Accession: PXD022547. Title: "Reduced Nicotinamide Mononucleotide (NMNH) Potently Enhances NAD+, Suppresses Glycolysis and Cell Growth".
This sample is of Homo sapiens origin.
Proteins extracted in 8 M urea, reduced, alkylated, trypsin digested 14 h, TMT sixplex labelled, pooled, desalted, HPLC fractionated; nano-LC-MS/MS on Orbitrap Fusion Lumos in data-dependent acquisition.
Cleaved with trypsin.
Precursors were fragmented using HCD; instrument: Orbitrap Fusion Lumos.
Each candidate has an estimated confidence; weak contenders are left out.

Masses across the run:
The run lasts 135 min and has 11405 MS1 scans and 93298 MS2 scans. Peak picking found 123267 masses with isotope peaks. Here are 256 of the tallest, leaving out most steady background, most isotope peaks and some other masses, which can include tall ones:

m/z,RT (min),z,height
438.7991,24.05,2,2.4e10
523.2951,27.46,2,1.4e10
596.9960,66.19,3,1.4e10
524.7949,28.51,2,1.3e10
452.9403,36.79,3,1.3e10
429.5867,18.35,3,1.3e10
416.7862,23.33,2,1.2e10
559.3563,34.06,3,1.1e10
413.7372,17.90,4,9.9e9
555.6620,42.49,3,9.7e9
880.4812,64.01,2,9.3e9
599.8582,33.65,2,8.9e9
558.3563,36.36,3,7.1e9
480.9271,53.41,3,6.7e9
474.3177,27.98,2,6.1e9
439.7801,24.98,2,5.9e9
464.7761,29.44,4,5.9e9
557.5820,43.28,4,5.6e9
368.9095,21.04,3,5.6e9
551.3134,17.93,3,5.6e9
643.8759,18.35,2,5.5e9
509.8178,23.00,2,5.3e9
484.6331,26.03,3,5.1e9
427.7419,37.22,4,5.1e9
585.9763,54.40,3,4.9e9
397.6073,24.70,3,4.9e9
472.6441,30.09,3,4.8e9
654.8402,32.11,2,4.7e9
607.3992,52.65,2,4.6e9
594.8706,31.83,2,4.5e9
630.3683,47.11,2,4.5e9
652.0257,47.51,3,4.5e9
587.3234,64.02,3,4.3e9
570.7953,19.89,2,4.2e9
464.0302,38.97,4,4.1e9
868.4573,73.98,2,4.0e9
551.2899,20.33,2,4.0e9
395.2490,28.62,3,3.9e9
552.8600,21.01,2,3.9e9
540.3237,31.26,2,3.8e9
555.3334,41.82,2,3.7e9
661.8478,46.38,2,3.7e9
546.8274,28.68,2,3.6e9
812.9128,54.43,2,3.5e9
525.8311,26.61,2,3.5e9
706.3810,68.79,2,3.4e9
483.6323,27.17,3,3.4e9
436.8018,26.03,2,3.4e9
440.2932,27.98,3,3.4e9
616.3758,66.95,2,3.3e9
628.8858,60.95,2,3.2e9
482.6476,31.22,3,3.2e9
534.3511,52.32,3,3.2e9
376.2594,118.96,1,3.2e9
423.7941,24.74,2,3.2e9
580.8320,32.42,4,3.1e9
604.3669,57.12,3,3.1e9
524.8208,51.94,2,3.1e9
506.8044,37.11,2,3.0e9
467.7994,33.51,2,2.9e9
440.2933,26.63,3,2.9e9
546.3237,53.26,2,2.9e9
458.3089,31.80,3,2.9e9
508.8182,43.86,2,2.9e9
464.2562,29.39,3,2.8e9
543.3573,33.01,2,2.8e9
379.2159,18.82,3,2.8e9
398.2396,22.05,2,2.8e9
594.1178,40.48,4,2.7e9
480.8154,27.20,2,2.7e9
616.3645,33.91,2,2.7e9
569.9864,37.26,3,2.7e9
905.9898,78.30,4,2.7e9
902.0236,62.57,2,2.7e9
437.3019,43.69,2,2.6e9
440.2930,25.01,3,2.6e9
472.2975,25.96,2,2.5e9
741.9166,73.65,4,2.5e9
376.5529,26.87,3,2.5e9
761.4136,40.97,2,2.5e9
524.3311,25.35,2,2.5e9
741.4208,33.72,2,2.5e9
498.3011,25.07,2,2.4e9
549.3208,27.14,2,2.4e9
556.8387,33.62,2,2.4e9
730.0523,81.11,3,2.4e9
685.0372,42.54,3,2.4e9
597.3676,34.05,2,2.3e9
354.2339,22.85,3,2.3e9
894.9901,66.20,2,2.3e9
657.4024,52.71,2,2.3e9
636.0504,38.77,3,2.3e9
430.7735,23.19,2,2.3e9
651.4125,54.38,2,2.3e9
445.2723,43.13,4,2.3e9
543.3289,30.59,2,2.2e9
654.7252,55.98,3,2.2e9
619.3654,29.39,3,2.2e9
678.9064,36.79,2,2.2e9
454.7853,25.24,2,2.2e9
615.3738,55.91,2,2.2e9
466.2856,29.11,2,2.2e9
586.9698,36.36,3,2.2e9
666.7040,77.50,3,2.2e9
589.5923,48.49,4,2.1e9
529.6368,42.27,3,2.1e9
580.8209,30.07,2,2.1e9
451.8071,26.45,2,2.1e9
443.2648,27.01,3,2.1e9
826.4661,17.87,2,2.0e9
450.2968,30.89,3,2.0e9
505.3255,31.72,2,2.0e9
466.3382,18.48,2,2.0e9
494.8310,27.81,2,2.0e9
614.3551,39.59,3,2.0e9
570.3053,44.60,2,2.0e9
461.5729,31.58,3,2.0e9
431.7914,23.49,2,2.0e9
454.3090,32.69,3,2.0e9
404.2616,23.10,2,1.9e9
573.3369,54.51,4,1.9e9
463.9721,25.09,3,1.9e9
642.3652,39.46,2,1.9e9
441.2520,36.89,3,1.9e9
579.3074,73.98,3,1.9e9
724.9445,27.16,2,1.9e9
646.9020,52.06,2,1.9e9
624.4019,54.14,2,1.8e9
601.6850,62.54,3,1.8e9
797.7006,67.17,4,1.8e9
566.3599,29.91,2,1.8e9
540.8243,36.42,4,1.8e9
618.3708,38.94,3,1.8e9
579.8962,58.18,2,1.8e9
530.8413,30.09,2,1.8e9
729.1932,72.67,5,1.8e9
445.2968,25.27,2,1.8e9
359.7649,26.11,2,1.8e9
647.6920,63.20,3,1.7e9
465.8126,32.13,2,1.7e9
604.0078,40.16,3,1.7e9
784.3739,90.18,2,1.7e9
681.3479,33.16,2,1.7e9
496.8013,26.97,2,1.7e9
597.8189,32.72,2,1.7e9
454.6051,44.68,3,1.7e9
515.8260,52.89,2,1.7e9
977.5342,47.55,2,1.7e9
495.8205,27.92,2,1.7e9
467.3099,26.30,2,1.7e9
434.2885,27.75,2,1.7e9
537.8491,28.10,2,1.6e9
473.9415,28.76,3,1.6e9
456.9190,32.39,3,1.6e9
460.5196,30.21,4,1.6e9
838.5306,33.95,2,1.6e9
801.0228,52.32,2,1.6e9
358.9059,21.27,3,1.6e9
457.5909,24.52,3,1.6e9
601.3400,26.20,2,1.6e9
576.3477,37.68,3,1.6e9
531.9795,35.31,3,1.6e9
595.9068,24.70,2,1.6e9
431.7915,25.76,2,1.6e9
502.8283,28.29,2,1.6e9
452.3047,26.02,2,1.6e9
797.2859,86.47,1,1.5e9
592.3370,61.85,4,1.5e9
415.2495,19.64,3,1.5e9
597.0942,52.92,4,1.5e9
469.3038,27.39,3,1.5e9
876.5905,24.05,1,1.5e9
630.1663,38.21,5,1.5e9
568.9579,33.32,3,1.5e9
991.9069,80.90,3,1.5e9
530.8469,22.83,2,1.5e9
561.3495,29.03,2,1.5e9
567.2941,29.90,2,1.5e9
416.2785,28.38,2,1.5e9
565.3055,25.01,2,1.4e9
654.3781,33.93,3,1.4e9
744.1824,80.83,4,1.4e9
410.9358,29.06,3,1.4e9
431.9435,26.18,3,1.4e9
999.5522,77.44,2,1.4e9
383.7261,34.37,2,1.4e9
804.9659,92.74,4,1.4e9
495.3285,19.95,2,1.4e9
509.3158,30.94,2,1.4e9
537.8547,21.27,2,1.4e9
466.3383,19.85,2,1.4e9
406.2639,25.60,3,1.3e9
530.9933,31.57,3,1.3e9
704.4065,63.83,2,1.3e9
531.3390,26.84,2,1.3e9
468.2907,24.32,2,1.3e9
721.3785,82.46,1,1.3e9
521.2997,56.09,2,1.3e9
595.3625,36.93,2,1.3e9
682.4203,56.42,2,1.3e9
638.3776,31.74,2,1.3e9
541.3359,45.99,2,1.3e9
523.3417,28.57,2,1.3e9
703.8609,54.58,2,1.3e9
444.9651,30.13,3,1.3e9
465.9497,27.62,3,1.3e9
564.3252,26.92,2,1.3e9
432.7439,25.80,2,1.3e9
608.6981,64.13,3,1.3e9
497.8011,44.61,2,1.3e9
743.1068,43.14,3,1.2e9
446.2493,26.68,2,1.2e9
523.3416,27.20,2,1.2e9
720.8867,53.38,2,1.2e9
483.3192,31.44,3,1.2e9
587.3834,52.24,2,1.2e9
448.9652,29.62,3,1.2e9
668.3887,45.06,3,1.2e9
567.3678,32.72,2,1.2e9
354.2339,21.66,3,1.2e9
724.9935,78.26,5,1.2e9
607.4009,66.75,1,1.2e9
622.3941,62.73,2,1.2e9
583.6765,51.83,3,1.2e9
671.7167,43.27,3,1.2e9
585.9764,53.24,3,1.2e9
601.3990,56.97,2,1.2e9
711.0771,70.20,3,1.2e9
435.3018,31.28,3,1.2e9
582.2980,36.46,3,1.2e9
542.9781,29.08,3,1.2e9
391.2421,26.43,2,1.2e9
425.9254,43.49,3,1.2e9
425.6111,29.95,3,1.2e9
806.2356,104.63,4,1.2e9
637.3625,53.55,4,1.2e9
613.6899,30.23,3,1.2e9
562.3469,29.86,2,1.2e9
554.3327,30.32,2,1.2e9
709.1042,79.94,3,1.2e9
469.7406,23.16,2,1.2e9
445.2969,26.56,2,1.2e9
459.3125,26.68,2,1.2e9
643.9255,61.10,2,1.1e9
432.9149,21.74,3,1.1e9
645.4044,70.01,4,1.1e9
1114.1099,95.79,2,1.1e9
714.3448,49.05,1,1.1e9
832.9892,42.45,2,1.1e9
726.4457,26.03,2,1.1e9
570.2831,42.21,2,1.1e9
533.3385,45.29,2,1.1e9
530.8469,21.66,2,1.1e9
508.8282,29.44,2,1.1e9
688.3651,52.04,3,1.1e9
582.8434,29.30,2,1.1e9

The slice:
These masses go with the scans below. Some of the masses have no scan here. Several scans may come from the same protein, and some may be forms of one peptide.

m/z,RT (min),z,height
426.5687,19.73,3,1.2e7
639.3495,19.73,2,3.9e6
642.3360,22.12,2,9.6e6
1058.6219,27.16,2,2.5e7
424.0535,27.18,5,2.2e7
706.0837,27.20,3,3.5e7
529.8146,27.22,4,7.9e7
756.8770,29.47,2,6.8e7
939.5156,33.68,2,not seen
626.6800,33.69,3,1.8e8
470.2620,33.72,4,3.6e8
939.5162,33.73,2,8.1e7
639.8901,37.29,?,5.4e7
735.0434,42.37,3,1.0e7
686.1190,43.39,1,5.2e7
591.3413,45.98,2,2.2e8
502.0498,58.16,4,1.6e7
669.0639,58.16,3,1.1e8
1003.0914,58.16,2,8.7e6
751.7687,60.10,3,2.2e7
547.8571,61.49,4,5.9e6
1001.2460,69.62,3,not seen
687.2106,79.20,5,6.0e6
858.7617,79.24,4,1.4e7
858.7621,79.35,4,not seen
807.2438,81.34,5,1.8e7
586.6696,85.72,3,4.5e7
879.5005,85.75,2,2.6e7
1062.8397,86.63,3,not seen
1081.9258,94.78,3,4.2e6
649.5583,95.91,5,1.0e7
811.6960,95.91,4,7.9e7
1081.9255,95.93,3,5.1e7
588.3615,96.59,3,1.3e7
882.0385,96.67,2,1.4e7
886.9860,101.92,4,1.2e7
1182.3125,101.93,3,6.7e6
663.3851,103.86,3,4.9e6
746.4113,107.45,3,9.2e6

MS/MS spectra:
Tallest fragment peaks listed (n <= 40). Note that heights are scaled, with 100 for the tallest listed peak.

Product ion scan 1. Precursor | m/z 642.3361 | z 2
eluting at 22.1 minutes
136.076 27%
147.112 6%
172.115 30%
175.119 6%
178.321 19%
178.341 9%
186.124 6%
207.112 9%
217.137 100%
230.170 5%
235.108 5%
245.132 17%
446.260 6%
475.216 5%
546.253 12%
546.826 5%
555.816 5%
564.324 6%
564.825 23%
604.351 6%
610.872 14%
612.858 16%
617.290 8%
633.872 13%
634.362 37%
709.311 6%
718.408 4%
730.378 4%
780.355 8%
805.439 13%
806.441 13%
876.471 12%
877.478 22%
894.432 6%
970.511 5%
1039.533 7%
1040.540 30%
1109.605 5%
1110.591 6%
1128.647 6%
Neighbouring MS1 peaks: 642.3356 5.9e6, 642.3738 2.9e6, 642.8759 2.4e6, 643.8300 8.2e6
Fragment annotation: no ion series assigned
Possible peptides: none found

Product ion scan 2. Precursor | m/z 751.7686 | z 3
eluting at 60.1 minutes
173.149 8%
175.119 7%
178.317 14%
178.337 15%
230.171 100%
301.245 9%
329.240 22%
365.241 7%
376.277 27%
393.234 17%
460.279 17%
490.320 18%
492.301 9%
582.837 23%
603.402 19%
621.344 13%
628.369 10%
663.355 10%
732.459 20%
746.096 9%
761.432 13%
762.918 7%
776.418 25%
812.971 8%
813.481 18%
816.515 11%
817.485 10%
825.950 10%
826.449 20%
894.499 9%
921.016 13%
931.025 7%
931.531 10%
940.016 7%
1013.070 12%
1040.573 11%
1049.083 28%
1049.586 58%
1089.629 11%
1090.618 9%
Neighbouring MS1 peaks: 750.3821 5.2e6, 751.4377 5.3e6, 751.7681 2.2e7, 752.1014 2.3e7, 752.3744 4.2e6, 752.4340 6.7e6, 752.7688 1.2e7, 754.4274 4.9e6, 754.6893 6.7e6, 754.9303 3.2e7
Fragment annotation: 230.171 tag ion, 376.277 y1, 776.418 b9++, 582.837 b6++, 826.449 b10++ 13C, 603.402 y3, 490.320 y2, 393.234 b1, 621.344 b3, 816.515 y5, 1089.629 y7, 825.950 b10++, 746.096 precursor-NH3+++, 492.301 b2, 365.241 a1
Possible peptides:
1) (tmt)-YVEAK(tmt)DC(cam)LNVLNK(tmt) (0.99)

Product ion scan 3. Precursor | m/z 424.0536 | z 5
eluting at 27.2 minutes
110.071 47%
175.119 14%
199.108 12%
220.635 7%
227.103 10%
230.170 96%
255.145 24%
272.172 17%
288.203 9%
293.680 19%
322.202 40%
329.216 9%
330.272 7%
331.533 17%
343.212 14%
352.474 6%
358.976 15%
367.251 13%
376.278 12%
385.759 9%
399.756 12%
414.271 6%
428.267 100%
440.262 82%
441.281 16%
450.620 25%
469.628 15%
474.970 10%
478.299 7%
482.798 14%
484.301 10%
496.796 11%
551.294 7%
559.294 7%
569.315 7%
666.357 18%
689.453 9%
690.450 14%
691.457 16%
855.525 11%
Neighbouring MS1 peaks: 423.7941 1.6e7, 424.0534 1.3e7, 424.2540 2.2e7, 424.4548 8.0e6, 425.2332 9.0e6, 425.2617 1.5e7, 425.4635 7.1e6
Fragment annotation: 428.267 b6++, 230.170 tag ion, 440.262 y4, 110.071 imm H, 450.620 b8+++, 255.145 y2-NH3, 293.680 b3++, 666.357 y6, 331.533 b7+++, 272.172 y2, 175.119 y1, 343.212 y3, 399.756 b5++, 199.108 internal TP, 496.796 b7++, 855.525 b6, 227.103 internal PE, 484.301 b9+++, 551.294 y5-H2O, 220.635 y4++
Possible peptides:
1) (tmt)-RAEVLGHK(tmt)TPEPAPR (0.99)

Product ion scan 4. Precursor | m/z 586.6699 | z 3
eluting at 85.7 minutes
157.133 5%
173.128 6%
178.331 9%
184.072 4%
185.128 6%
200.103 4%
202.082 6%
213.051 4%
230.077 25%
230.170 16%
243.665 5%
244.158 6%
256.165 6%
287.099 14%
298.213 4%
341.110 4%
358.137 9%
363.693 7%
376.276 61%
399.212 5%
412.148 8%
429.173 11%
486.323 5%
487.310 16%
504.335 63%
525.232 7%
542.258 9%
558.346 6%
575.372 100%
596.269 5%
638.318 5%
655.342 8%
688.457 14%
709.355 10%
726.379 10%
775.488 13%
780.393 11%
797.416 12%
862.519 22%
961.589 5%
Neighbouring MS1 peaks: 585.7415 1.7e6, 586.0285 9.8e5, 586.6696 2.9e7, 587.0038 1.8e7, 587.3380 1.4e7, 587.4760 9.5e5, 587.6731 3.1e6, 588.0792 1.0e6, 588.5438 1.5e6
Fragment annotation: 575.372 y3, 504.335 y2, 376.276 y1, 230.077 b2, 862.519 y6, 487.310 y2-NH3, 230.170 tag ion, 688.457 y4, 287.099 b3, 775.488 y5, 797.416 b9, 780.393 b9-NH3, 429.173 b5, 709.355 b8-NH3, 726.379 b8, 542.258 b6, 358.137 b4, 655.342 b7, 412.148 b5-NH3, 525.232 b6-NH3, 185.128 internal AI, 558.346 y3-NH3, 244.158 y2-NH3++, 256.165 internal AAI, 202.082 a2, 638.318 b7-NH3, 157.133 internal AI-CO, 486.323 y2-H2O, 961.589 y7, 213.051 b2-NH3, 341.110 b4-NH3, 200.103 internal AQ, 298.213 internal AIL
Possible peptides:
1) NDGAAILAAVSSIAQK(tmt) (0.99)

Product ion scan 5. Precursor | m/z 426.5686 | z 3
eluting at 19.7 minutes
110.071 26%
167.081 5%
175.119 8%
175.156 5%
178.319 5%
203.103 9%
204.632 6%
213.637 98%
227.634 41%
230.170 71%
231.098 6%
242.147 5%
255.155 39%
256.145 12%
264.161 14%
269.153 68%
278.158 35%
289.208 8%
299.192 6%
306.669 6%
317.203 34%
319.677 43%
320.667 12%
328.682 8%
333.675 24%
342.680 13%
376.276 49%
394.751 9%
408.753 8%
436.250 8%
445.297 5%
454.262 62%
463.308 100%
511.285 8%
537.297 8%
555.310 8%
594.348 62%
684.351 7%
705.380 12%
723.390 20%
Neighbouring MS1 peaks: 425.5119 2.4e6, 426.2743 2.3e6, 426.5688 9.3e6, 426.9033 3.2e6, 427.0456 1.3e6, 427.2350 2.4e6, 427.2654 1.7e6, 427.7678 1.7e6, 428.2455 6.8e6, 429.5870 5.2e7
Fragment annotation: 463.308 y2, 230.170 tag ion, 269.153 b3-H2O++, 594.348 y3, 454.262 b2, 376.276 y1, 227.634 b2++, 278.158 b3++, 317.203 b1, 110.071 imm H, 333.675 b4-H2O++, 723.390 y4, 342.680 b4++, 705.380 y4-H2O, 203.103 internal TE-CO, 537.297 b3-H2O, 289.208 a1, 555.310 b3, 436.250 b2-H2O, 684.351 b4, 231.098 internal TE, 445.297 y2-H2O
Possible peptides:
1) (tmt)-SHTEMSK(tmt) (0.99)

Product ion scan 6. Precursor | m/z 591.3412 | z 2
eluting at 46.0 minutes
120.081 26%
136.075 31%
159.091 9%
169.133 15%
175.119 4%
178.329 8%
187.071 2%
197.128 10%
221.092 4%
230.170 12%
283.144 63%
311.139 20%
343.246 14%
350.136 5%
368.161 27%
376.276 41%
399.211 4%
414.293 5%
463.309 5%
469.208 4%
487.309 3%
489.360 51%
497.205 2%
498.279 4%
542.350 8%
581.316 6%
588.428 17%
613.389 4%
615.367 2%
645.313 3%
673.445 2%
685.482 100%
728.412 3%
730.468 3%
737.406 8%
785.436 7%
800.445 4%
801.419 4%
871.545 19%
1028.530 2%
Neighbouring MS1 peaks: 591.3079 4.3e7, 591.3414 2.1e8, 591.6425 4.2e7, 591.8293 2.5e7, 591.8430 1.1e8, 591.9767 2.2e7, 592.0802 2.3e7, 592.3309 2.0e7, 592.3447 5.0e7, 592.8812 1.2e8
Fragment annotation: 685.482 y4, 283.144 a2, 489.360 y2, 376.276 y1, 136.075 imm Y, 368.161 b3, 120.081 imm F, 311.139 b2, 871.545 y6, 588.428 y3, 169.133 internal PV-CO, 343.246 y4++, 230.170 tag ion, 197.128 internal PV, 350.136 internal YGE, 469.208 a4, 221.092 internal YG, 187.071 internal GE, 497.205 b4
Possible peptides:
1) FYGEPVIK(tmt) (0.99)

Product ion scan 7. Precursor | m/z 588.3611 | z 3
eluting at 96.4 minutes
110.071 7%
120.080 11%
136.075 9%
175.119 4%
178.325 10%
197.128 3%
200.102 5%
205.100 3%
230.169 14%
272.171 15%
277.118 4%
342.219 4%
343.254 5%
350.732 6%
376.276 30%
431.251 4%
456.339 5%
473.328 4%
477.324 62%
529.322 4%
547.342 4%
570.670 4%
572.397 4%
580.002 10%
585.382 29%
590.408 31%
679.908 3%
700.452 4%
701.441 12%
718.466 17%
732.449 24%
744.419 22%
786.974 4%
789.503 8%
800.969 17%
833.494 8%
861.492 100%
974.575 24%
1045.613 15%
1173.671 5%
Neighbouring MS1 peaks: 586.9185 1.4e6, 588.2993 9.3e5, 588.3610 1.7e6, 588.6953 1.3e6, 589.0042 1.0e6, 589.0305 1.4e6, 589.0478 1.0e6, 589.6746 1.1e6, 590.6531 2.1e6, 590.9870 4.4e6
Fragment annotation: 861.492 b5, 477.324 y2, 590.408 y3, 376.276 y1, 585.382 b3, 974.575 b6, 732.449 b4, 718.466 y4, 1045.613 b7, 230.169 tag ion, 701.441 y4-NH3, 120.080 imm F, 789.503 y5, 833.494 a5, 350.732 y4-H2O++, 456.339 b2, 200.102 internal AQ, 1173.671 b8, 343.254 b1, 277.118 internal EF, 700.452 y4-H2O, 572.397 y3-H2O
Possible peptides:
1) (tmt)-LLEFELAQLTK(tmt) (0.99)

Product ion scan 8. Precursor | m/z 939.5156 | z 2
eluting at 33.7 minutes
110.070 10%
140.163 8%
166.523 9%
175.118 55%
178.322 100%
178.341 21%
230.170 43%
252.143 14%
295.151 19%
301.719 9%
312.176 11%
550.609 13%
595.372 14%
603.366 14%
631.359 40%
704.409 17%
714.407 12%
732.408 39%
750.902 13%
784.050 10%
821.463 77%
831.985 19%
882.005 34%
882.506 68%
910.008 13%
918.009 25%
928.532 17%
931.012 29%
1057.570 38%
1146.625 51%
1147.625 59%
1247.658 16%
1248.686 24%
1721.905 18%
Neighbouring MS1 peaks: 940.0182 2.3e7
Fragment annotation: 821.463 y7, 882.506 y14++ 13C, 1147.625 y10 13C, 175.118 y1, 1146.625 y10, 230.170 tag ion, 631.359 b4, 732.408 b5, 1057.570 b8, 882.005 y14++, 931.012 precursor-NH3++, 295.151 y2-NH3, 704.409 a5, 928.532 b7, 1247.658 y11, 603.366 a4, 595.372 y5, 312.176 y2, 110.070 imm H
Possible peptides:
1) DTGK(tmt)TPVEPEVAIHR (0.99)

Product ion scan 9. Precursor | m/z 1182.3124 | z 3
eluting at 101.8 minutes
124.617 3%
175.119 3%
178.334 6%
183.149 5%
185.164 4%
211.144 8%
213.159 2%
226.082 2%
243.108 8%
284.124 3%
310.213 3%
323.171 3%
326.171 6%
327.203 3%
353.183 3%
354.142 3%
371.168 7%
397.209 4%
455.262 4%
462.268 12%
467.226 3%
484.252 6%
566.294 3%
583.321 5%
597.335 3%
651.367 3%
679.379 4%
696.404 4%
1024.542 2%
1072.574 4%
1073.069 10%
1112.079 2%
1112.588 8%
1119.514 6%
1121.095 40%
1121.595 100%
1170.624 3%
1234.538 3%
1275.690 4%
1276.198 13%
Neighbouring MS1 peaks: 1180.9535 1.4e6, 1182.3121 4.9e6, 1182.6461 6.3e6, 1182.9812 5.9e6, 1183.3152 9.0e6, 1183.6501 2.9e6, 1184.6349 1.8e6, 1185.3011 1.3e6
Fragment annotation: 1121.595 y17++ 13C, 1121.095 y17++, 462.268 y4, 1073.069 y16++ 13C, 1112.588 y17-NH3++, 371.168 internal NQQ, 326.171 internal DPL, 1119.514 y9, 484.252 internal NQQL, 583.321 b5, 679.379 b6-NH3, 185.164 a2, 696.404 b6, 1072.574 y16++, 397.209 internal LADP, 1275.690 y20++, 455.262 b4, 1170.624 y18++, 323.171 internal PPQ, 310.213 internal PLV, 327.203 b3, 284.124 internal ADP, 175.119 y1, 1234.538 y10, 566.294 b5-NH3, 213.159 b2, 1112.079 y17-H2O++
Possible peptides:
1) LVNQQLLADPLVPPQLTIK(tmt)DFYMTDSISR (0.90)

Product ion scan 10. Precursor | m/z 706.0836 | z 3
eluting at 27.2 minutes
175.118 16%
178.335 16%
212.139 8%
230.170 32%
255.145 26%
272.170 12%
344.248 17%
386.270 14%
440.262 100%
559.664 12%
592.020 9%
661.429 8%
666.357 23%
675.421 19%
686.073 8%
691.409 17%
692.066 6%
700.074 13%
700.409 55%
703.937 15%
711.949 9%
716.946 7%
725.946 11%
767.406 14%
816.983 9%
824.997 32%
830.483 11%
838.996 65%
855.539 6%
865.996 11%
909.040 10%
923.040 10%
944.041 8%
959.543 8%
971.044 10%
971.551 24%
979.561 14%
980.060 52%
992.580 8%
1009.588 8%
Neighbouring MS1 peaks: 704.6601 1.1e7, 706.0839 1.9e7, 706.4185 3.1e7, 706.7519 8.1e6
Same neutral mass as scan 3, in a different charge state and at about the same time. Recurring here: that scan's b6, y1, y2, y4 and y6.
Fragment annotation: 440.262 y4, 838.996 b11++, 700.409 precursor-NH3+++, 230.170 tag ion, 255.145 y2-NH3, 971.551 b14++, 666.357 y6, 675.421 b8++, 175.118 y1, 386.270 b1, 767.406 y7, 700.074 precursor-H2O+++, 272.170 y2, 865.996 y14++, 830.483 y13++, 725.946 b9++, 923.040 b13++, 992.580 b7, 716.946 b9-H2O++, 855.539 b6
Possible peptides:
1) (tmt)-RAEVLGHK(tmt)TPEPAPR (0.99)

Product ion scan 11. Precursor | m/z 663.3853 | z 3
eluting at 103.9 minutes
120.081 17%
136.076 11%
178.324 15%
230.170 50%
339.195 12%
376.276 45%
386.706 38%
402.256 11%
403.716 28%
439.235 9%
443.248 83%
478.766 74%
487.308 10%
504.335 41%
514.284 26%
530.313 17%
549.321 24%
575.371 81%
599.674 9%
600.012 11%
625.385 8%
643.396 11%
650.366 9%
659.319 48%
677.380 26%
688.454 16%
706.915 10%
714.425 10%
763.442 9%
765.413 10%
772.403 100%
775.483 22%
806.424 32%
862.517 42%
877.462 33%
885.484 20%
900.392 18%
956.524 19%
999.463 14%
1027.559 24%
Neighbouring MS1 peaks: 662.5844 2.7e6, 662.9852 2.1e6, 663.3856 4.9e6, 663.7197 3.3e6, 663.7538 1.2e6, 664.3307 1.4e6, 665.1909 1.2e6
Against scan 4, the neutral mass is about 230.15 Da heavier. The peaks in common include scan 4's y1, y2, y3, y4, y5 and y6. Shifted by that mass: that scan's b5 to 659.319, b6 to 772.403, b7 to 885.484, b8 to 956.524, b9 to 1027.559.
Fragment annotation: 772.403 b6, 575.371 y3, 230.170 tag ion, 659.319 b5, 376.276 y1, 862.517 y6, 504.335 y2, 1027.559 b9, 775.483 y5, 885.484 b7, 956.524 b8, 688.454 y4, 487.308 y2-NH3
Possible peptides:
1) (tmt)-N(deam)DGAAILAAVSSIAQK(tmt) (0.95)

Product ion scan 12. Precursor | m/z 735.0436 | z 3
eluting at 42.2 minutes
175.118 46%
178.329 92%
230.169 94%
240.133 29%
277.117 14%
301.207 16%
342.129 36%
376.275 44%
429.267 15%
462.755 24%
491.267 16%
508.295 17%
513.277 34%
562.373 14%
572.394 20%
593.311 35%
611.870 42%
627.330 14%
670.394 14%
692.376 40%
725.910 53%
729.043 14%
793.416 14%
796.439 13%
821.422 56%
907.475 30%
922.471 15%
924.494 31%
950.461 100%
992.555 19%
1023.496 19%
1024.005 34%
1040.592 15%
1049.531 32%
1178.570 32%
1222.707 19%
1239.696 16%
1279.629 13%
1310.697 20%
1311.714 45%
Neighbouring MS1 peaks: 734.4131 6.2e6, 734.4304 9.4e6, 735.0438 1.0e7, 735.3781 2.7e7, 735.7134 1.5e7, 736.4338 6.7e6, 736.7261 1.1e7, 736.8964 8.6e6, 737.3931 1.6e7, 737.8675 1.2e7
Fragment annotation: 950.461 b6, 230.169 tag ion, 821.422 b5, 175.118 y1, 692.376 b4, 593.311 b3, 513.277 y9++, 1049.531 b7, 1178.570 b8, 924.494 y8, 907.475 y8-NH3, 462.755 y8++, 508.295 y4-NH3, 922.471 a6, 729.043 precursor-H2O+++, 277.117 internal FE, 627.330 y11++, 1279.629 b9
Possible peptides:
1) (tmt)-SFEVEEVETPNSTPPRR (0.99)

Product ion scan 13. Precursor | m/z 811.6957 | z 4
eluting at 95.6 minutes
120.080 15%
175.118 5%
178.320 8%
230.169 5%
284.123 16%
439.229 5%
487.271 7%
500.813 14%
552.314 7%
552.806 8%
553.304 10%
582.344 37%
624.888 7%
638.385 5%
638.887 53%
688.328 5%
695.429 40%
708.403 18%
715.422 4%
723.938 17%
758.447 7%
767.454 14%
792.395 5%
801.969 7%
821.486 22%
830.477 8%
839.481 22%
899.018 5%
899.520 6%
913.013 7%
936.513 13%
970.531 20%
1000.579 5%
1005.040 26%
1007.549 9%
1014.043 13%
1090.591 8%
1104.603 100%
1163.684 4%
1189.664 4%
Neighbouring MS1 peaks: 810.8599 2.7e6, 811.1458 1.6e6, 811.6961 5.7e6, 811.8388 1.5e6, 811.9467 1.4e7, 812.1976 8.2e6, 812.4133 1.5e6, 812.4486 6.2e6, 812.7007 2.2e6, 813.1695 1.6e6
Fragment annotation: 1104.603 y10, 638.887 b8++, 695.429 b9++, 582.344 b7++, 1005.040 b16-H2O++, 821.486 y7, 839.481 b13++, 970.531 b15++, 708.403 y6, 723.938 b10++, 284.123 internal PAD, 120.080 imm F, 500.813 b6++, 767.454 b11++, 1014.043 b16++, 936.513 y8, 553.304 y10++ 13C, 1007.549 y9, 552.806 y10++, 830.477 b13-H2O++, 487.271 b3, 801.969 b12-H2O++, 758.447 b11-H2O++, 552.314 y4, 913.013 b14++, 439.229 y3, 230.169 tag ion, 175.118 y1, 715.422 b10-NH3++, 1163.684 b7
Possible peptides:
1) (tmt)-AADK(tmt)GVYIIGSSGFDSIPADLGVIYTR (0.99)

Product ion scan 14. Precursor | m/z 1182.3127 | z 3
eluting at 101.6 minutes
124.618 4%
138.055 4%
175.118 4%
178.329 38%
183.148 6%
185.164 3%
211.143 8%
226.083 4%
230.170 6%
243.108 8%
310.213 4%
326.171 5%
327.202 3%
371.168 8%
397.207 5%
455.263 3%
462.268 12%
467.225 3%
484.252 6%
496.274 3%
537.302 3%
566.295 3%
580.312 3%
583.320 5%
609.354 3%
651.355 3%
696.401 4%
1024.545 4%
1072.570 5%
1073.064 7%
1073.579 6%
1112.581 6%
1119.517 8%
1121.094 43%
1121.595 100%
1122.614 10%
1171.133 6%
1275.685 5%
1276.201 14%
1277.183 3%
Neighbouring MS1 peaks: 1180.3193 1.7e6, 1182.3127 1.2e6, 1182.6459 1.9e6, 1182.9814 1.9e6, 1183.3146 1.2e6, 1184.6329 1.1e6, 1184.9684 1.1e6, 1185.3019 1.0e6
Same precursor as scan 9 and at about the same time. Recurring here: scan 9's b5, b6, y1, y4, y9, y16++, y17++ and y20++.
Fragment annotation: 1121.595 y17++ 13C, 1121.094 y17++, 462.268 y4, 371.168 internal NQQ, 1119.517 y9, 1073.064 y16++ 13C, 1112.581 y17-NH3++, 1073.579 y26+++, 484.252 internal NQQL, 230.170 tag ion, 397.207 internal LADP, 1072.570 y16++, 326.171 internal DPL, 1275.685 y20++, 583.320 b5, 310.213 internal PLV, 175.118 y1, 696.401 b6, 185.164 a2, 327.202 b3, 537.302 internal PPQLT, 566.295 b5-NH3, 455.263 b4
Possible peptides:
1) LVNQQLLADPLVPPQLTIK(tmt)DFYMTDSISR (0.90)

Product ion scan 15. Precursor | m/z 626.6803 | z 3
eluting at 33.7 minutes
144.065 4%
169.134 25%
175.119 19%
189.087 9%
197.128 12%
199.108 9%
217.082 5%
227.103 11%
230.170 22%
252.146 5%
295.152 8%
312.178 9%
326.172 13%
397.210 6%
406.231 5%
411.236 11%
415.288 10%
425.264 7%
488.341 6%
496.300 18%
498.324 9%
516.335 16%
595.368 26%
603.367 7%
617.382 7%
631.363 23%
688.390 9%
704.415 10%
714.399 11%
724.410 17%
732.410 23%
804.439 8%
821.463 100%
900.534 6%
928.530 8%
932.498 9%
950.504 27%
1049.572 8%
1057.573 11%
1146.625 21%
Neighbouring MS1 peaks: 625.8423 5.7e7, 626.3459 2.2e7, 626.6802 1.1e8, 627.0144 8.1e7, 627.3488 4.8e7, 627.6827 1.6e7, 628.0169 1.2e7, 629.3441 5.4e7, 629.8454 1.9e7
The same neutral mass as scan 8, at another charge and at about the same time. The peaks in common include scan 8's b5, b7, b8, y1, y2, y5, y7 and y10.
Fragment annotation: 821.463 y7, 950.504 y8, 595.368 y5, 169.134 internal PV-CO, 631.363 b4, 732.410 b5, 230.170 tag ion, 1146.625 y10, 175.119 y1, 496.300 y4, 724.410 y6, 516.335 internal TGK(tmt), 326.172 internal PVE, 197.128 internal PV, 227.103 internal EP, 411.236 y7++, 714.399 b5-H2O, 1057.573 b8, 415.288 internal GK(tmt), 704.415 a5, 189.087 a2, 932.498 y8-H2O, 312.178 y2, 498.324 internal TGK(tmt)-H2O, 199.108 internal TP, 928.530 b7, 295.152 y2-NH3, 804.439 y7-NH3, 1049.572 y9, 603.367 a4, 425.264 y3, 617.382 internal TGK(tmt)T, 397.210 internal PEVA, 900.534 a7, 217.082 b2, 406.231 b6-H2O++
Possible peptides:
1) DTGK(tmt)TPVEPEVAIHR (0.99)

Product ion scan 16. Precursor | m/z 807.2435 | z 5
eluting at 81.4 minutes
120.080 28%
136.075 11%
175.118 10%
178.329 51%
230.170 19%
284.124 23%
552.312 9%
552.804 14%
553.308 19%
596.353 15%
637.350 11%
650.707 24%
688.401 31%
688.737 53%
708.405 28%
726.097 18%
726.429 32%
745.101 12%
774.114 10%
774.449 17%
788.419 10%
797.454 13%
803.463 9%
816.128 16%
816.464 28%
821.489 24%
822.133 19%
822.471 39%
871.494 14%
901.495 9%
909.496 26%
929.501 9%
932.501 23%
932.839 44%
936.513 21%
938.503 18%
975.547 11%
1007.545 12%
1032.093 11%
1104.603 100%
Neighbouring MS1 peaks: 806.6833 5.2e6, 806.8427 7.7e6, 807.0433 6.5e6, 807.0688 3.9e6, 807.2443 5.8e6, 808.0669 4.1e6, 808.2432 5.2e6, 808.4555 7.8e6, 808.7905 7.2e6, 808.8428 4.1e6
Fragment annotation: 1104.603 y10, 688.737 b12+++ 13C, 822.471 b17+++ 13C, 726.429 b13+++ 13C, 688.401 b12+++, 120.080 imm F, 708.405 y6, 909.496 b19+++, 650.707 b11+++, 821.489 y7, 284.124 internal PAD, 936.513 y8, 822.133 b17+++, 553.308 y10++ 13C, 230.170 tag ion, 726.097 b13+++, 938.503 b20+++, 774.449 b15+++ 13C, 596.353 b10+++, 552.804 y10++, 1007.545 y9, 745.101 b14+++, 637.350 b7++, 975.547 b11++, 1032.093 b12++, 136.075 imm Y, 774.114 b15+++, 175.118 y1, 552.312 y4
Possible peptides:
1) (tmt)-YHEK(tmt)AADK(tmt)GVYIIGSSGFDSIPADLGVIYTR picked at isotope +2 (0.99)

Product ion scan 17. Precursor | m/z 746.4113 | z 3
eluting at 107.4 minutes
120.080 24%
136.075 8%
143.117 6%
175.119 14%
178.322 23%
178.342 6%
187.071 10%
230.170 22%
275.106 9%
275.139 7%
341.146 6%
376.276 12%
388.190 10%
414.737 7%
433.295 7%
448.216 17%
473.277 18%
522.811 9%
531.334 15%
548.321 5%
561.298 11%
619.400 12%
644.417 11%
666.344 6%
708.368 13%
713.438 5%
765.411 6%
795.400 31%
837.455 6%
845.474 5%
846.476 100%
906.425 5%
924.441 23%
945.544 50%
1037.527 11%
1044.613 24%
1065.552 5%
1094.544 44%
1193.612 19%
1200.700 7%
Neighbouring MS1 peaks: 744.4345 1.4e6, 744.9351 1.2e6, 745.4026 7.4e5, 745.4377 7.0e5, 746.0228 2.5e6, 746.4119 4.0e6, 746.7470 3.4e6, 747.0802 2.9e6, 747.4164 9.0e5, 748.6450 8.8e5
Fragment annotation: 846.476 b6, 945.544 b7, 1094.544 y10, 795.400 y7, 120.080 imm F, 1044.613 b8, 924.441 y8, 230.170 tag ion, 1193.612 y11, 448.216 y4, 531.334 b3, 175.119 y1, 708.368 y6, 561.298 y5, 644.417 b4, 1037.527 y9, 1200.700 b10, 713.438 b5-H2O, 906.425 y8-H2O
Possible peptides:
1) (tmt)-VTTLSDVVVGLESFIGSER (0.99)

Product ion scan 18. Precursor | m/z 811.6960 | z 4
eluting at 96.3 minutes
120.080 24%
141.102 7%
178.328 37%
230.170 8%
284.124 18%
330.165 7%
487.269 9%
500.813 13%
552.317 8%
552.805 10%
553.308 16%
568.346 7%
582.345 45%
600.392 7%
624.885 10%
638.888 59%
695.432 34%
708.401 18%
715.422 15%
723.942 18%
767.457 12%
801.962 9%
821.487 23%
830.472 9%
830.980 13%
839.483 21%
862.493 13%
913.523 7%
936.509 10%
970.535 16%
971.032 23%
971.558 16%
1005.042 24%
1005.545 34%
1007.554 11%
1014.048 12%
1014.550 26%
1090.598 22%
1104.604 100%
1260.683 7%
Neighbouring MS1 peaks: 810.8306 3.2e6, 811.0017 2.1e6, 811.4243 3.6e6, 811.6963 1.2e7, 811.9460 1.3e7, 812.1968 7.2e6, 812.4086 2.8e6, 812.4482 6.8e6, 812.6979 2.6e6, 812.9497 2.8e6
The same precursor as scan 13. Shared peaks include that scan's b16++, y4, y6, y7, y8, y9, y10 and y10++.
Fragment annotation: 1104.604 y10, 638.888 b8++, 582.345 b7++, 1005.545 b16-H2O++ 13C, 695.432 b9++, 1014.550 b16++ 13C, 1005.042 b16-H2O++, 120.080 imm F, 971.032 b15++ 13C, 821.487 y7, 839.483 b13++, 284.124 internal PAD, 708.401 y6, 723.942 b10++, 970.535 b15++, 715.422 b10-NH3++, 830.980 b13-H2O++ 13C, 500.813 b6++, 767.457 b11++, 1014.048 b16++, 1007.554 y9, 936.509 y8, 552.805 y10++, 830.472 b13-H2O++, 801.962 b12-H2O++, 487.269 b3, 230.170 tag ion, 552.317 y4
Possible peptides:
1) (tmt)-AADK(tmt)GVYIIGSSGFDSIPADLGVIYTR (0.99)

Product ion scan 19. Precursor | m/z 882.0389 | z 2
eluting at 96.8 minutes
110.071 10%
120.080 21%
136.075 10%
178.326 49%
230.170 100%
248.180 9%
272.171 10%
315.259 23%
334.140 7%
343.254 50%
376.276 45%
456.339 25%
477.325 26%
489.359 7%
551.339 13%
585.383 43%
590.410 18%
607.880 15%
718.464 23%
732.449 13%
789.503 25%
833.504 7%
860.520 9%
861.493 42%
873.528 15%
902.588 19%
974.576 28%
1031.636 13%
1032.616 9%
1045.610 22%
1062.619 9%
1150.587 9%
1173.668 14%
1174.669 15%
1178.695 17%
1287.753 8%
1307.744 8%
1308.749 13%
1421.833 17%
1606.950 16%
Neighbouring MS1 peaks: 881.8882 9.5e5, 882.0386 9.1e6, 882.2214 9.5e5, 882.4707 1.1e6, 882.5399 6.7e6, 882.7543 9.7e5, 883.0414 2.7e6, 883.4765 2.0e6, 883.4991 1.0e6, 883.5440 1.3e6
The same neutral mass as scan 7, in a different charge state and at about the same time. Recurring here: that scan's b6, b7, b8, y1, y2, y3, y4 and y5.
Fragment annotation: 230.170 tag ion, 343.254 b1, 376.276 y1, 585.383 b3, 861.493 b5, 974.576 b6, 477.325 y2, 456.339 b2, 789.503 y5, 315.259 a1, 718.464 y4, 1045.610 b7, 120.080 imm F, 902.588 y6, 590.410 y3, 1178.695 y8, 873.528 precursor-NH3++, 1174.669 b8 13C, 1173.668 b8, 1031.636 y7, 732.449 b4, 1308.749 y9 13C, 1307.744 y9
Possible peptides:
1) (tmt)-LLEFELAQLTK(tmt) (0.99)

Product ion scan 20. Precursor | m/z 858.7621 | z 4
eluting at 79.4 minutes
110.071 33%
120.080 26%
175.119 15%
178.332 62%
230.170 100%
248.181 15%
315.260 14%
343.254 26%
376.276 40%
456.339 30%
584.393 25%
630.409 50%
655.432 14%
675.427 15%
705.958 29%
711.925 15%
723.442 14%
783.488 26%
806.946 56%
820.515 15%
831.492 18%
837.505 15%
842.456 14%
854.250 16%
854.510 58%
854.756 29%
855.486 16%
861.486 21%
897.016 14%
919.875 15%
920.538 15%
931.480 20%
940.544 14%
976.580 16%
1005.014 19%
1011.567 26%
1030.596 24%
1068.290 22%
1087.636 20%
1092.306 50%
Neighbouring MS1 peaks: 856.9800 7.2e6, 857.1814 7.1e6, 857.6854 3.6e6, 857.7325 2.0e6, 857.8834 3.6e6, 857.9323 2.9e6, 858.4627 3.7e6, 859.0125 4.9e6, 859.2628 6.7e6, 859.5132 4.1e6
Fragment annotation: 230.170 tag ion, 854.510 precursor-NH3++++, 630.409 y7++, 376.276 y1, 456.339 b2, 705.958 b8++, 854.756 precursor-NH3++++ 13C, 120.080 imm F, 343.254 b1, 1011.567 y14++, 1030.596 y21+++, 861.486 y11++, 831.492 y16+++, 976.580 b20+++, 675.427 y4, 919.875 b18+++, 820.515 b10++, 315.260 a1, 897.016 y12++, 723.442 y9++
Possible peptides:
1) (tmt)-LLLQNELK(tmt)TQAFEADNLK(tmt)GLEK(tmt) (0.98)

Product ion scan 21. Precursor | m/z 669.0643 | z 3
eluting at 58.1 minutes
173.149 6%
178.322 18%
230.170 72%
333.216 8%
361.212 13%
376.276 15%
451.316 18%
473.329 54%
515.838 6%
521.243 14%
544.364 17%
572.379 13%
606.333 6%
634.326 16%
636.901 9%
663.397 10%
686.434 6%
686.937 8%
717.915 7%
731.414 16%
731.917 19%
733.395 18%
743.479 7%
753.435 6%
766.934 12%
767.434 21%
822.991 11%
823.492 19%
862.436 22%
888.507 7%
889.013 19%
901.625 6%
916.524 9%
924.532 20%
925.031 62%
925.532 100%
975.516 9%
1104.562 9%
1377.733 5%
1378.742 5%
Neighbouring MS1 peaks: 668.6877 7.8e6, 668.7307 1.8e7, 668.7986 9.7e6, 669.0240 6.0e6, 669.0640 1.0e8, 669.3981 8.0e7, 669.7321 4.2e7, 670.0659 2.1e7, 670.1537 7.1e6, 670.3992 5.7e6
Fragment annotation: 230.170 tag ion, 473.329 y2, 862.436 b5, 767.434 b9++ 13C, 823.492 y10++ 13C, 731.917 b8++ 13C, 451.316 y4++, 733.395 b4, 544.364 y3, 634.326 b3, 731.414 b8++, 376.276 y1, 521.243 b2, 361.212 b1, 572.379 y6++, 766.934 b9++, 822.991 y10++, 975.516 b6, 1104.562 b7, 636.901 y7++, 686.937 y8++ 13C, 333.216 a1, 901.625 y4, 606.333 a3, 515.838 y5++, 686.434 y8++
Possible peptides:
1) (tmt)-MC(cam)LVEIEK(tmt)APK(tmt) (0.99)

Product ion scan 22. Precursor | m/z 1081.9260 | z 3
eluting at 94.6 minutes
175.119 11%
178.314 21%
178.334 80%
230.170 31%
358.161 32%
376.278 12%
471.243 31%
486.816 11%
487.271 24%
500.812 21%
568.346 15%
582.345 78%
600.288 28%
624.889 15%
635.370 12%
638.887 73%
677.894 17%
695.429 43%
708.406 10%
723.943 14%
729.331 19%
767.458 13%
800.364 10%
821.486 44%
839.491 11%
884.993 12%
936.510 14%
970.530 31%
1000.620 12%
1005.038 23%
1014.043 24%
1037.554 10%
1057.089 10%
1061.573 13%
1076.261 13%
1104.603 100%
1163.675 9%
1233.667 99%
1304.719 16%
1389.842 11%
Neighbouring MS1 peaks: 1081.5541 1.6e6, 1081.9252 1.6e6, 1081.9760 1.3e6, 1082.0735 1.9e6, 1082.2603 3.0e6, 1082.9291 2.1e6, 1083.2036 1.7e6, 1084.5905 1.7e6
Same neutral mass as scan 18, at another charge, but 2 min earlier. The peaks in common include that scan's b11++, b13++, b15++, b16++, y6, y7, y8 and y10.
Fragment annotation: 1104.603 y10, 582.345 b7++, 638.887 b8++, 821.486 y7, 695.429 b9++, 970.530 b15++, 230.170 tag ion, 1014.043 b16++, 487.271 b3, 1005.038 b16-H2O++, 500.812 b6++, 1304.719 y12, 723.943 b10++, 936.510 y8, 767.458 b11++, 1076.261 precursor-NH3+++, 1061.573 b17-H2O++, 1000.620 b6, 175.119 y1, 1389.842 b9, 839.491 b13++, 708.406 y6, 1163.675 b7
Possible peptides:
1) (tmt)-AADK(tmt)GVYIIGSSGFDSIPADLGVIYTR (0.99)

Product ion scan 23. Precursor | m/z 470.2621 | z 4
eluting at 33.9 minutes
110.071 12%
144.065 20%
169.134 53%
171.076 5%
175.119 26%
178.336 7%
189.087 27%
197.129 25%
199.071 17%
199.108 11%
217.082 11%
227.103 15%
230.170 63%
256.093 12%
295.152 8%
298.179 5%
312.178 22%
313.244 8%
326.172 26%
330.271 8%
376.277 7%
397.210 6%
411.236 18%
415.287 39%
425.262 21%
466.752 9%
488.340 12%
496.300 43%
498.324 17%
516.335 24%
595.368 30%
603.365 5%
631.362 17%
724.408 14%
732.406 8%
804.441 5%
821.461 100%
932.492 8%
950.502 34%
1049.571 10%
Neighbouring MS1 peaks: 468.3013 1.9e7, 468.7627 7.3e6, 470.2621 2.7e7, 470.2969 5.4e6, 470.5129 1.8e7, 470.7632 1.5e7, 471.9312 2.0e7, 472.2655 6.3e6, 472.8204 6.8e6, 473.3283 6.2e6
The same neutral mass as scan 15, in a different charge state and at about the same time. The peaks in common include that scan's y3, y4, y5, y6, y7, y7++, y8 and y9.
Fragment annotation: 821.461 y7, 230.170 tag ion, 169.134 internal PV-CO, 496.300 y4, 415.287 internal GK(tmt), 950.502 y8, 595.368 y5, 189.087 a2, 326.172 internal PVE, 175.119 y1, 197.129 internal PV, 516.335 internal TGK(tmt), 312.178 y2, 425.262 y3, 411.236 y7++, 498.324 internal TGK(tmt)-H2O, 199.071 b2-H2O, 631.362 b4, 227.103 internal EP, 724.408 y6, 110.071 imm H, 256.093 b3-H2O, 217.082 b2, 199.108 internal TP, 1049.571 y9, 466.752 y8-H2O++, 932.492 y8-H2O, 732.406 b5, 295.152 y2-NH3, 397.210 internal PEVA, 804.441 y7-NH3, 603.365 a4
Possible peptides:
1) DTGK(tmt)TPVEPEVAIHR (0.99)

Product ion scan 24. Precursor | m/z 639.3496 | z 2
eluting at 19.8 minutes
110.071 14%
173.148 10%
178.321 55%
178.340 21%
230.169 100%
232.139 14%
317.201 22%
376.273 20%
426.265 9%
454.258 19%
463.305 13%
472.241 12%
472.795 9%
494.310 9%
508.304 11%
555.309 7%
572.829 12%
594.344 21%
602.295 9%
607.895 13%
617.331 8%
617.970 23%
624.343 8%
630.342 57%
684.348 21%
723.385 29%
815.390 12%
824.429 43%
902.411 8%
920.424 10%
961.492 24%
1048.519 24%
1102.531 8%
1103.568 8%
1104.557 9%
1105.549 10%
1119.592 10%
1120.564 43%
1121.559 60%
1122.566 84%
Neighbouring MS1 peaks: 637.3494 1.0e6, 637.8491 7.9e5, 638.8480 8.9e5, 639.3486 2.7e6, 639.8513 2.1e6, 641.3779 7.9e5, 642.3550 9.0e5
Same neutral mass as scan 5, at another charge and at about the same time. Recurring here: that scan's b1, b2, b3, b4, y1, y2, y3 and y4.
Fragment annotation: 230.169 tag ion, 630.342 precursor-H2O++, 824.429 y5, 723.385 y4, 961.492 y6, 317.201 b1, 684.348 b4, 594.344 y3, 376.273 y1, 454.258 b2, 110.071 imm H, 463.305 y2, 815.390 b5, 472.241 y6-H2O++, 426.265 a2, 902.411 b6, 555.309 b3
Possible peptides:
1) (tmt)-SHTEMSK(tmt) (0.99)

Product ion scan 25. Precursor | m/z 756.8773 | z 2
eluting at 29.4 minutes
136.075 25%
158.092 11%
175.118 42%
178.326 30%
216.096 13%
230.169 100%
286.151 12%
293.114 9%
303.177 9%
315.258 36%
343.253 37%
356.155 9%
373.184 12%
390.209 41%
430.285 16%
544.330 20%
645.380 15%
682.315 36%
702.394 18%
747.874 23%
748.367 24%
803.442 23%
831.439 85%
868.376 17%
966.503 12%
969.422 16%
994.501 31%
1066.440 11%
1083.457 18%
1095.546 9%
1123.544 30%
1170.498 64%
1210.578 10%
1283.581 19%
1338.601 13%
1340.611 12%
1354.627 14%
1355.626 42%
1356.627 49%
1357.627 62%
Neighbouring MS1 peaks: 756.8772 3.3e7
Fragment annotation: 230.169 tag ion, 831.439 b6, 1170.498 y10, 175.118 y1, 390.209 y3, 343.253 b1, 315.258 a1, 682.315 y5, 994.501 b7, 1123.544 b8, 136.075 imm Y, 748.367 precursor-NH3++, 803.442 a6, 747.874 precursor-H2O++, 544.330 b3, 1083.457 y9, 702.394 b5, 868.376 y7, 969.422 y8, 430.285 b2, 645.380 b4, 216.096 internal NT, 966.503 a7, 373.184 y3-NH3, 286.151 y2-NH3, 1066.440 y9-NH3, 158.092 y1-NH3, 1210.578 b9, 293.114 internal EY, 1095.546 a8, 303.177 y2
Possible peptides:
1) (tmt)-LSNTGEYESQR (0.99)

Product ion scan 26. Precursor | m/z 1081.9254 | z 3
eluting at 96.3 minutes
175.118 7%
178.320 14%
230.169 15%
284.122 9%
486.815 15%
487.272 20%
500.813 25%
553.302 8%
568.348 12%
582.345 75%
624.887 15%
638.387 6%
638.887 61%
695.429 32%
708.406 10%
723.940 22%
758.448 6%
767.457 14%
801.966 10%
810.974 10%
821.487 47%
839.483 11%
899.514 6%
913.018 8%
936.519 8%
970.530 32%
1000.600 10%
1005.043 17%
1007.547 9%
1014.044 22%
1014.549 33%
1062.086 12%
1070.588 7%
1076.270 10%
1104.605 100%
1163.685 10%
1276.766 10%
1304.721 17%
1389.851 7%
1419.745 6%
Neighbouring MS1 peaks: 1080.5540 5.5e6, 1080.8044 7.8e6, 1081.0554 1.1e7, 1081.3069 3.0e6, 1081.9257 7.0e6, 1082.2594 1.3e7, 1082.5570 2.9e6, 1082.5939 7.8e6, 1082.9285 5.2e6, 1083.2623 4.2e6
Same neutral mass as scan 18, in a different charge state and at about the same time. The peaks in common include that scan's b13++, b15++, b16++, y6, y7, y8, y9 and y10.
Fragment annotation: 1104.605 y10, 582.345 b7++, 638.887 b8++, 821.487 y7, 1014.549 b16++ 13C, 970.530 b15++, 695.429 b9++, 500.813 b6++, 1014.044 b16++, 723.940 b10++, 487.272 b3, 1304.721 y12, 1005.043 b16-H2O++, 230.169 tag ion, 767.457 b11++, 839.483 b13++, 801.966 b12-H2O++, 1163.685 b7, 1276.766 b8, 708.406 y6, 810.974 b12++, 284.122 internal PAD, 1007.547 y9, 913.018 b14++, 936.519 y8, 553.302 internal PADLGV, 1070.588 b17++, 1389.851 b9, 175.118 y1, 1419.745 y13, 758.448 b11-H2O++
Possible peptides:
1) (tmt)-AADK(tmt)GVYIIGSSGFDSIPADLGVIYTR (0.99)

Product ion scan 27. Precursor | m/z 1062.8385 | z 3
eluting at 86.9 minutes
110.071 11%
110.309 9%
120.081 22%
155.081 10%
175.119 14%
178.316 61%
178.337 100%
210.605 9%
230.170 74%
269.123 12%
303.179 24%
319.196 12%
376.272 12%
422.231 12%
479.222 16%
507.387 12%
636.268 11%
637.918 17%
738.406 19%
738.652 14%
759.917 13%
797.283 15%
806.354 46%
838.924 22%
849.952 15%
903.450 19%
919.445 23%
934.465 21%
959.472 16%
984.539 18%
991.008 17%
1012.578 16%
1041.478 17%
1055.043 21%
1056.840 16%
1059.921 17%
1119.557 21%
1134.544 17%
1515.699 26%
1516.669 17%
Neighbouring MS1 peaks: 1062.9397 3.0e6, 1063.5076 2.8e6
Fragment annotation: 230.170 tag ion, 806.354 b5, 303.179 y2, 919.445 b6, 120.081 imm F, 838.924 y11++, 1119.557 b14++, 1055.043 b13++, 934.465 b11++, 903.450 y12++, 991.008 b12++, 1134.544 y15++, 959.472 y13-NH3++, 1056.840 precursor-H2O+++, 175.119 y1
Possible peptides:
1) (tmt)-MNESDIWFEEK(tmt)LQEVEC(cam)EEQR (0.99)

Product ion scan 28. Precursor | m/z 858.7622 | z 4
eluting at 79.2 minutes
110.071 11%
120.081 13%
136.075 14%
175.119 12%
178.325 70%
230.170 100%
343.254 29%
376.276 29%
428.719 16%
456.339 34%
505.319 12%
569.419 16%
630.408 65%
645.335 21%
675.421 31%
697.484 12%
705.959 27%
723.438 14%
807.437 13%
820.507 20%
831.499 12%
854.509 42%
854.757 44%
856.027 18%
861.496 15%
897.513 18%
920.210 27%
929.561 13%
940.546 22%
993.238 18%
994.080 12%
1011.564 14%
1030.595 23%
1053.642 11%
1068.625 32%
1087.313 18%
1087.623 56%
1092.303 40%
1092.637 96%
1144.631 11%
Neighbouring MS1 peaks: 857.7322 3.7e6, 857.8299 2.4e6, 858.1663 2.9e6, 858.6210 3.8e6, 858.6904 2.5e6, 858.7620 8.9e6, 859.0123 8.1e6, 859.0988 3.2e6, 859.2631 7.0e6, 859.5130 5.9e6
Same precursor as scan 20 and at about the same time. The peaks in common include that scan's y1, y4, y7++, y9++, y11++, y14++, y16+++ and y21+++.
Fragment annotation: 230.170 tag ion, 630.408 y7++, 854.757 precursor-NH3++++ 13C, 854.509 precursor-NH3++++, 456.339 b2, 675.421 y4, 343.254 b1, 376.276 y1, 705.959 b8++, 1030.595 y21+++, 820.507 b10++, 856.027 b11++, 569.419 b3, 861.496 y11++, 1011.564 y14++, 723.438 y9++, 929.561 b12++, 120.081 imm F, 994.080 b13++, 831.499 y16+++, 697.484 b4, 505.319 y2, 1053.642 b7
Possible peptides:
1) (tmt)-LLLQNELK(tmt)TQAFEADNLK(tmt)GLEK(tmt) (0.99)

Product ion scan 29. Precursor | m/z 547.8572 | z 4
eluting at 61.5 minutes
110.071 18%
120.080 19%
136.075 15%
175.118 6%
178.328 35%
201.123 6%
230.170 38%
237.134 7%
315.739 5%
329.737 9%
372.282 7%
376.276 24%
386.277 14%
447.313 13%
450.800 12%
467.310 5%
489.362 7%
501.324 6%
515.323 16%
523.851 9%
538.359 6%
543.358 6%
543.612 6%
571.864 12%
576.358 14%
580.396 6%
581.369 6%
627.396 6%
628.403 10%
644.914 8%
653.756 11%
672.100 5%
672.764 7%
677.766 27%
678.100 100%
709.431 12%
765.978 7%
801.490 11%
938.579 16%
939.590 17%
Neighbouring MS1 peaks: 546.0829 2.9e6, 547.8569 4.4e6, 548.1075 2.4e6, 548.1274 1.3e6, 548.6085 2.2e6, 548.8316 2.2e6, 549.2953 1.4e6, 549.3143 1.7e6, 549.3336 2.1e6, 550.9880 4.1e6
Fragment annotation: 230.170 tag ion, 376.276 y1, 515.323 b5++, 576.358 y3, 386.277 b3++, 447.313 y2, 450.800 b4++, 571.864 b6++, 709.431 y8++, 801.490 y10++, 628.403 b7++, 329.737 b2++, 523.851 y5++, 644.914 y7++, 765.978 y9++, 543.612 precursor-H2O++++ 13C, 538.359 b8+++, 543.358 precursor-H2O++++, 581.369 b9+++, 580.396 y6++, 467.310 y4++
Possible peptides:
1) (tmt)-K(tmt)AIEELLK(tmt)EAK(tmt) (0.99)

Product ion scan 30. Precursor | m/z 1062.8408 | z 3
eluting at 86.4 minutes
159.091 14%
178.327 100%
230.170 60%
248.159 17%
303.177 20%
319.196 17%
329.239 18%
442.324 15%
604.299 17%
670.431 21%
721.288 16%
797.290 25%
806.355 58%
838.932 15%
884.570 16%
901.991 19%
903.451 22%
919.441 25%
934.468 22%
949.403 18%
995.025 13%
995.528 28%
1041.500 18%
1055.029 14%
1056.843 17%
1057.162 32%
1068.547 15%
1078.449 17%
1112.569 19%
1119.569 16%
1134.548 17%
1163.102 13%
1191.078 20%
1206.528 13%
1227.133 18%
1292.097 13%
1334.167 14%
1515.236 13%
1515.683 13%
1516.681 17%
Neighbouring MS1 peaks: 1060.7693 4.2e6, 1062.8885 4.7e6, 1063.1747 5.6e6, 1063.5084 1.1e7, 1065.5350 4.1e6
Same precursor as scan 27. The peaks in common include scan 27's b6, b11++, b13++, b14++, y2, y11++, y12++ and y15++.
Fragment annotation: 230.170 tag ion, 806.355 b5, 1057.162 precursor-NH3+++, 919.441 b6, 903.451 y12++, 934.468 b11++, 303.177 y2, 1191.078 y16++, 949.403 y7, 1041.500 y14++, 604.299 b3, 1078.449 y8, 1056.843 precursor-H2O+++, 1134.548 y15++, 721.288 y5, 1119.569 b14++, 838.932 y11++, 159.091 imm W, 1055.029 b13++, 1206.528 y9, 1292.097 y18++
Possible peptides:
1) (tmt)-MNESDIWFEEK(tmt)LQEVEC(cam)EEQR (0.99)

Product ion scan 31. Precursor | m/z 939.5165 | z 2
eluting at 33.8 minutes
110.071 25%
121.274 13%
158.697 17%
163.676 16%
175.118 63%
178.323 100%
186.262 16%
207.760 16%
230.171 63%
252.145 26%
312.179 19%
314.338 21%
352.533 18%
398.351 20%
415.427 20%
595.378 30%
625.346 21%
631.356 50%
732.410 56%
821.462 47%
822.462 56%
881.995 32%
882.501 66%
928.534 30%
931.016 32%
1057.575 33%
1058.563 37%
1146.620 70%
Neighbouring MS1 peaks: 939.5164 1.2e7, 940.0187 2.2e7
The same neutral mass as scan 15, in a different charge state and at about the same time. Shared peaks include that scan's b5, b7, b8, y1, y2, y5, y7 and y10.
Fragment annotation: 1146.620 y10, 882.501 y14++ 13C, 175.118 y1, 230.171 tag ion, 822.462 y13-H2O++, 732.410 b5, 631.356 b4, 821.462 y7, 1057.575 b8, 931.016 precursor-NH3++, 881.995 y14++, 595.378 y5, 928.534 b7, 110.071 imm H, 312.179 y2
Possible peptides:
1) DTGK(tmt)TPVEPEVAIHR (0.99)

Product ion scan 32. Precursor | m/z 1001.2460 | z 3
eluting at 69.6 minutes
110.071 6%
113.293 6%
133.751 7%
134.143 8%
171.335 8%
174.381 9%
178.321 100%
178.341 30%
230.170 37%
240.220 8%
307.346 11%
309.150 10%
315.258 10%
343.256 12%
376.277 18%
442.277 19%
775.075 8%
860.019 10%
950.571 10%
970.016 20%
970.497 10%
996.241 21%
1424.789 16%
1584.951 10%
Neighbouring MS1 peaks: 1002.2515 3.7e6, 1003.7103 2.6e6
Fragment annotation: no ion series assigned
Possible peptides: no confident match

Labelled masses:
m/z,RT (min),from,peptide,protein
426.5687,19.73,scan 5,(tmt)-SHTEMSK(tmt),ROCK1
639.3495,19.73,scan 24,(tmt)-SHTEMSK(tmt),ROCK1
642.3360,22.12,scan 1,unknown,-
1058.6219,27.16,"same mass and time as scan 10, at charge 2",(tmt)-RAEVLGHK(tmt)TPEPAPR,SEPTIN9
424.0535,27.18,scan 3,(tmt)-RAEVLGHK(tmt)TPEPAPR,SEPTIN9
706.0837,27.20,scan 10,(tmt)-RAEVLGHK(tmt)TPEPAPR,SEPTIN9
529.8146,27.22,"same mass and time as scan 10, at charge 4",(tmt)-RAEVLGHK(tmt)TPEPAPR,SEPTIN9
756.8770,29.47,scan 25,(tmt)-LSNTGEYESQR,PNKD
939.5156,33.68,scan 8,DTGK(tmt)TPVEPEVAIHR,RPS20
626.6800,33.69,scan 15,DTGK(tmt)TPVEPEVAIHR,RPS20
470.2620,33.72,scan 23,DTGK(tmt)TPVEPEVAIHR,RPS20
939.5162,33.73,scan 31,DTGK(tmt)TPVEPEVAIHR,RPS20
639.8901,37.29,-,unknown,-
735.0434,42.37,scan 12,(tmt)-SFEVEEVETPNSTPPRR,SEPTIN9
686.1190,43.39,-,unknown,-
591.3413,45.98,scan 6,FYGEPVIK(tmt),SCCPDH
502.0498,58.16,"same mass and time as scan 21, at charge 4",(tmt)-MC(cam)LVEIEK(tmt)APK(tmt),NDUFS1
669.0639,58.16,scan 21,(tmt)-MC(cam)LVEIEK(tmt)APK(tmt),NDUFS1
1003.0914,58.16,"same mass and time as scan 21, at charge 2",(tmt)-MC(cam)LVEIEK(tmt)APK(tmt),NDUFS1
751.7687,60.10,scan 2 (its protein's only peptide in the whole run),(tmt)-YVEAK(tmt)DC(cam)LNVLNK(tmt),PFDN5 (rests on one peptide)
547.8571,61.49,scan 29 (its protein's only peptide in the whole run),(tmt)-K(tmt)AIEELLK(tmt)EAK(tmt),POLR1D (rests on one peptide)
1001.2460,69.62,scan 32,unknown,-
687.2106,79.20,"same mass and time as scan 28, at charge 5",(tmt)-LLLQNELK(tmt)TQAFEADNLK(tmt)GLEK(tmt),ROCK1
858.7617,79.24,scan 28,(tmt)-LLLQNELK(tmt)TQAFEADNLK(tmt)GLEK(tmt),ROCK1
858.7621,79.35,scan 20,(tmt)-LLLQNELK(tmt)TQAFEADNLK(tmt)GLEK(tmt),ROCK1
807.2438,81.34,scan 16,(tmt)-YHEK(tmt)AADK(tmt)GVYIIGSSGFDSIPADLGVIYTR picked at isotope +2,SCCPDH
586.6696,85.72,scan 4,NDGAAILAAVSSIAQK(tmt),NDUFS1
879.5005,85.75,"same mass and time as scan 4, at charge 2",NDGAAILAAVSSIAQK(tmt),NDUFS1
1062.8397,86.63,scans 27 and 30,(tmt)-MNESDIWFEEK(tmt)LQEVEC(cam)EEQR,SNX1
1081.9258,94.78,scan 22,(tmt)-AADK(tmt)GVYIIGSSGFDSIPADLGVIYTR,SCCPDH
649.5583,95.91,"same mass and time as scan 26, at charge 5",(tmt)-AADK(tmt)GVYIIGSSGFDSIPADLGVIYTR,SCCPDH
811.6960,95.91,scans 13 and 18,(tmt)-AADK(tmt)GVYIIGSSGFDSIPADLGVIYTR,SCCPDH
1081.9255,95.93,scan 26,(tmt)-AADK(tmt)GVYIIGSSGFDSIPADLGVIYTR,SCCPDH
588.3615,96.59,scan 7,(tmt)-LLEFELAQLTK(tmt),ROCK1
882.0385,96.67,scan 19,(tmt)-LLEFELAQLTK(tmt),ROCK1
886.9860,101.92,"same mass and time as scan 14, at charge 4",LVNQQLLADPLVPPQLTIK(tmt)DFYMTDSISR,NDUFS1
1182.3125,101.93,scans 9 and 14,LVNQQLLADPLVPPQLTIK(tmt)DFYMTDSISR,NDUFS1
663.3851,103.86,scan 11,(tmt)-N(deam)DGAAILAAVSSIAQK(tmt),NDUFS1
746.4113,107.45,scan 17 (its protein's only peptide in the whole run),(tmt)-VTTLSDVVVGLESFIGSER,ELP4 (rests on one peptide)

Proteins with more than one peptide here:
- Scans 3, 10 and 12: 2 peptides of Septin-9 (SEPTIN9, Q9UHD8). These scans cover residues 30-46 and 134-148 of its 586 residues.
- Scans 4, 9, 11, 14 and 21: 3 peptides of NADH-ubiquinone oxidoreductase 75 kDa subunit, mitochondrial (NDUFS1, P28331). These scans cover residues 77-87, 484-499 and 674-702 of its 727 residues.
- Scans 5, 7, 19, 20, 24 and 28: 3 peptides of Rho-associated protein kinase 1 (ROCK1, Q13464). These scans cover residues 567-573, 784-805 and 820-830 of its 1354 residues.
- Scans 6, 13, 16, 18, 22 and 26: 3 peptides of Saccharopine dehydrogenase-like oxidoreductase (SCCPDH, Q8NBX0). These scans cover residues 104-111 and 137-167 of its 429 residues.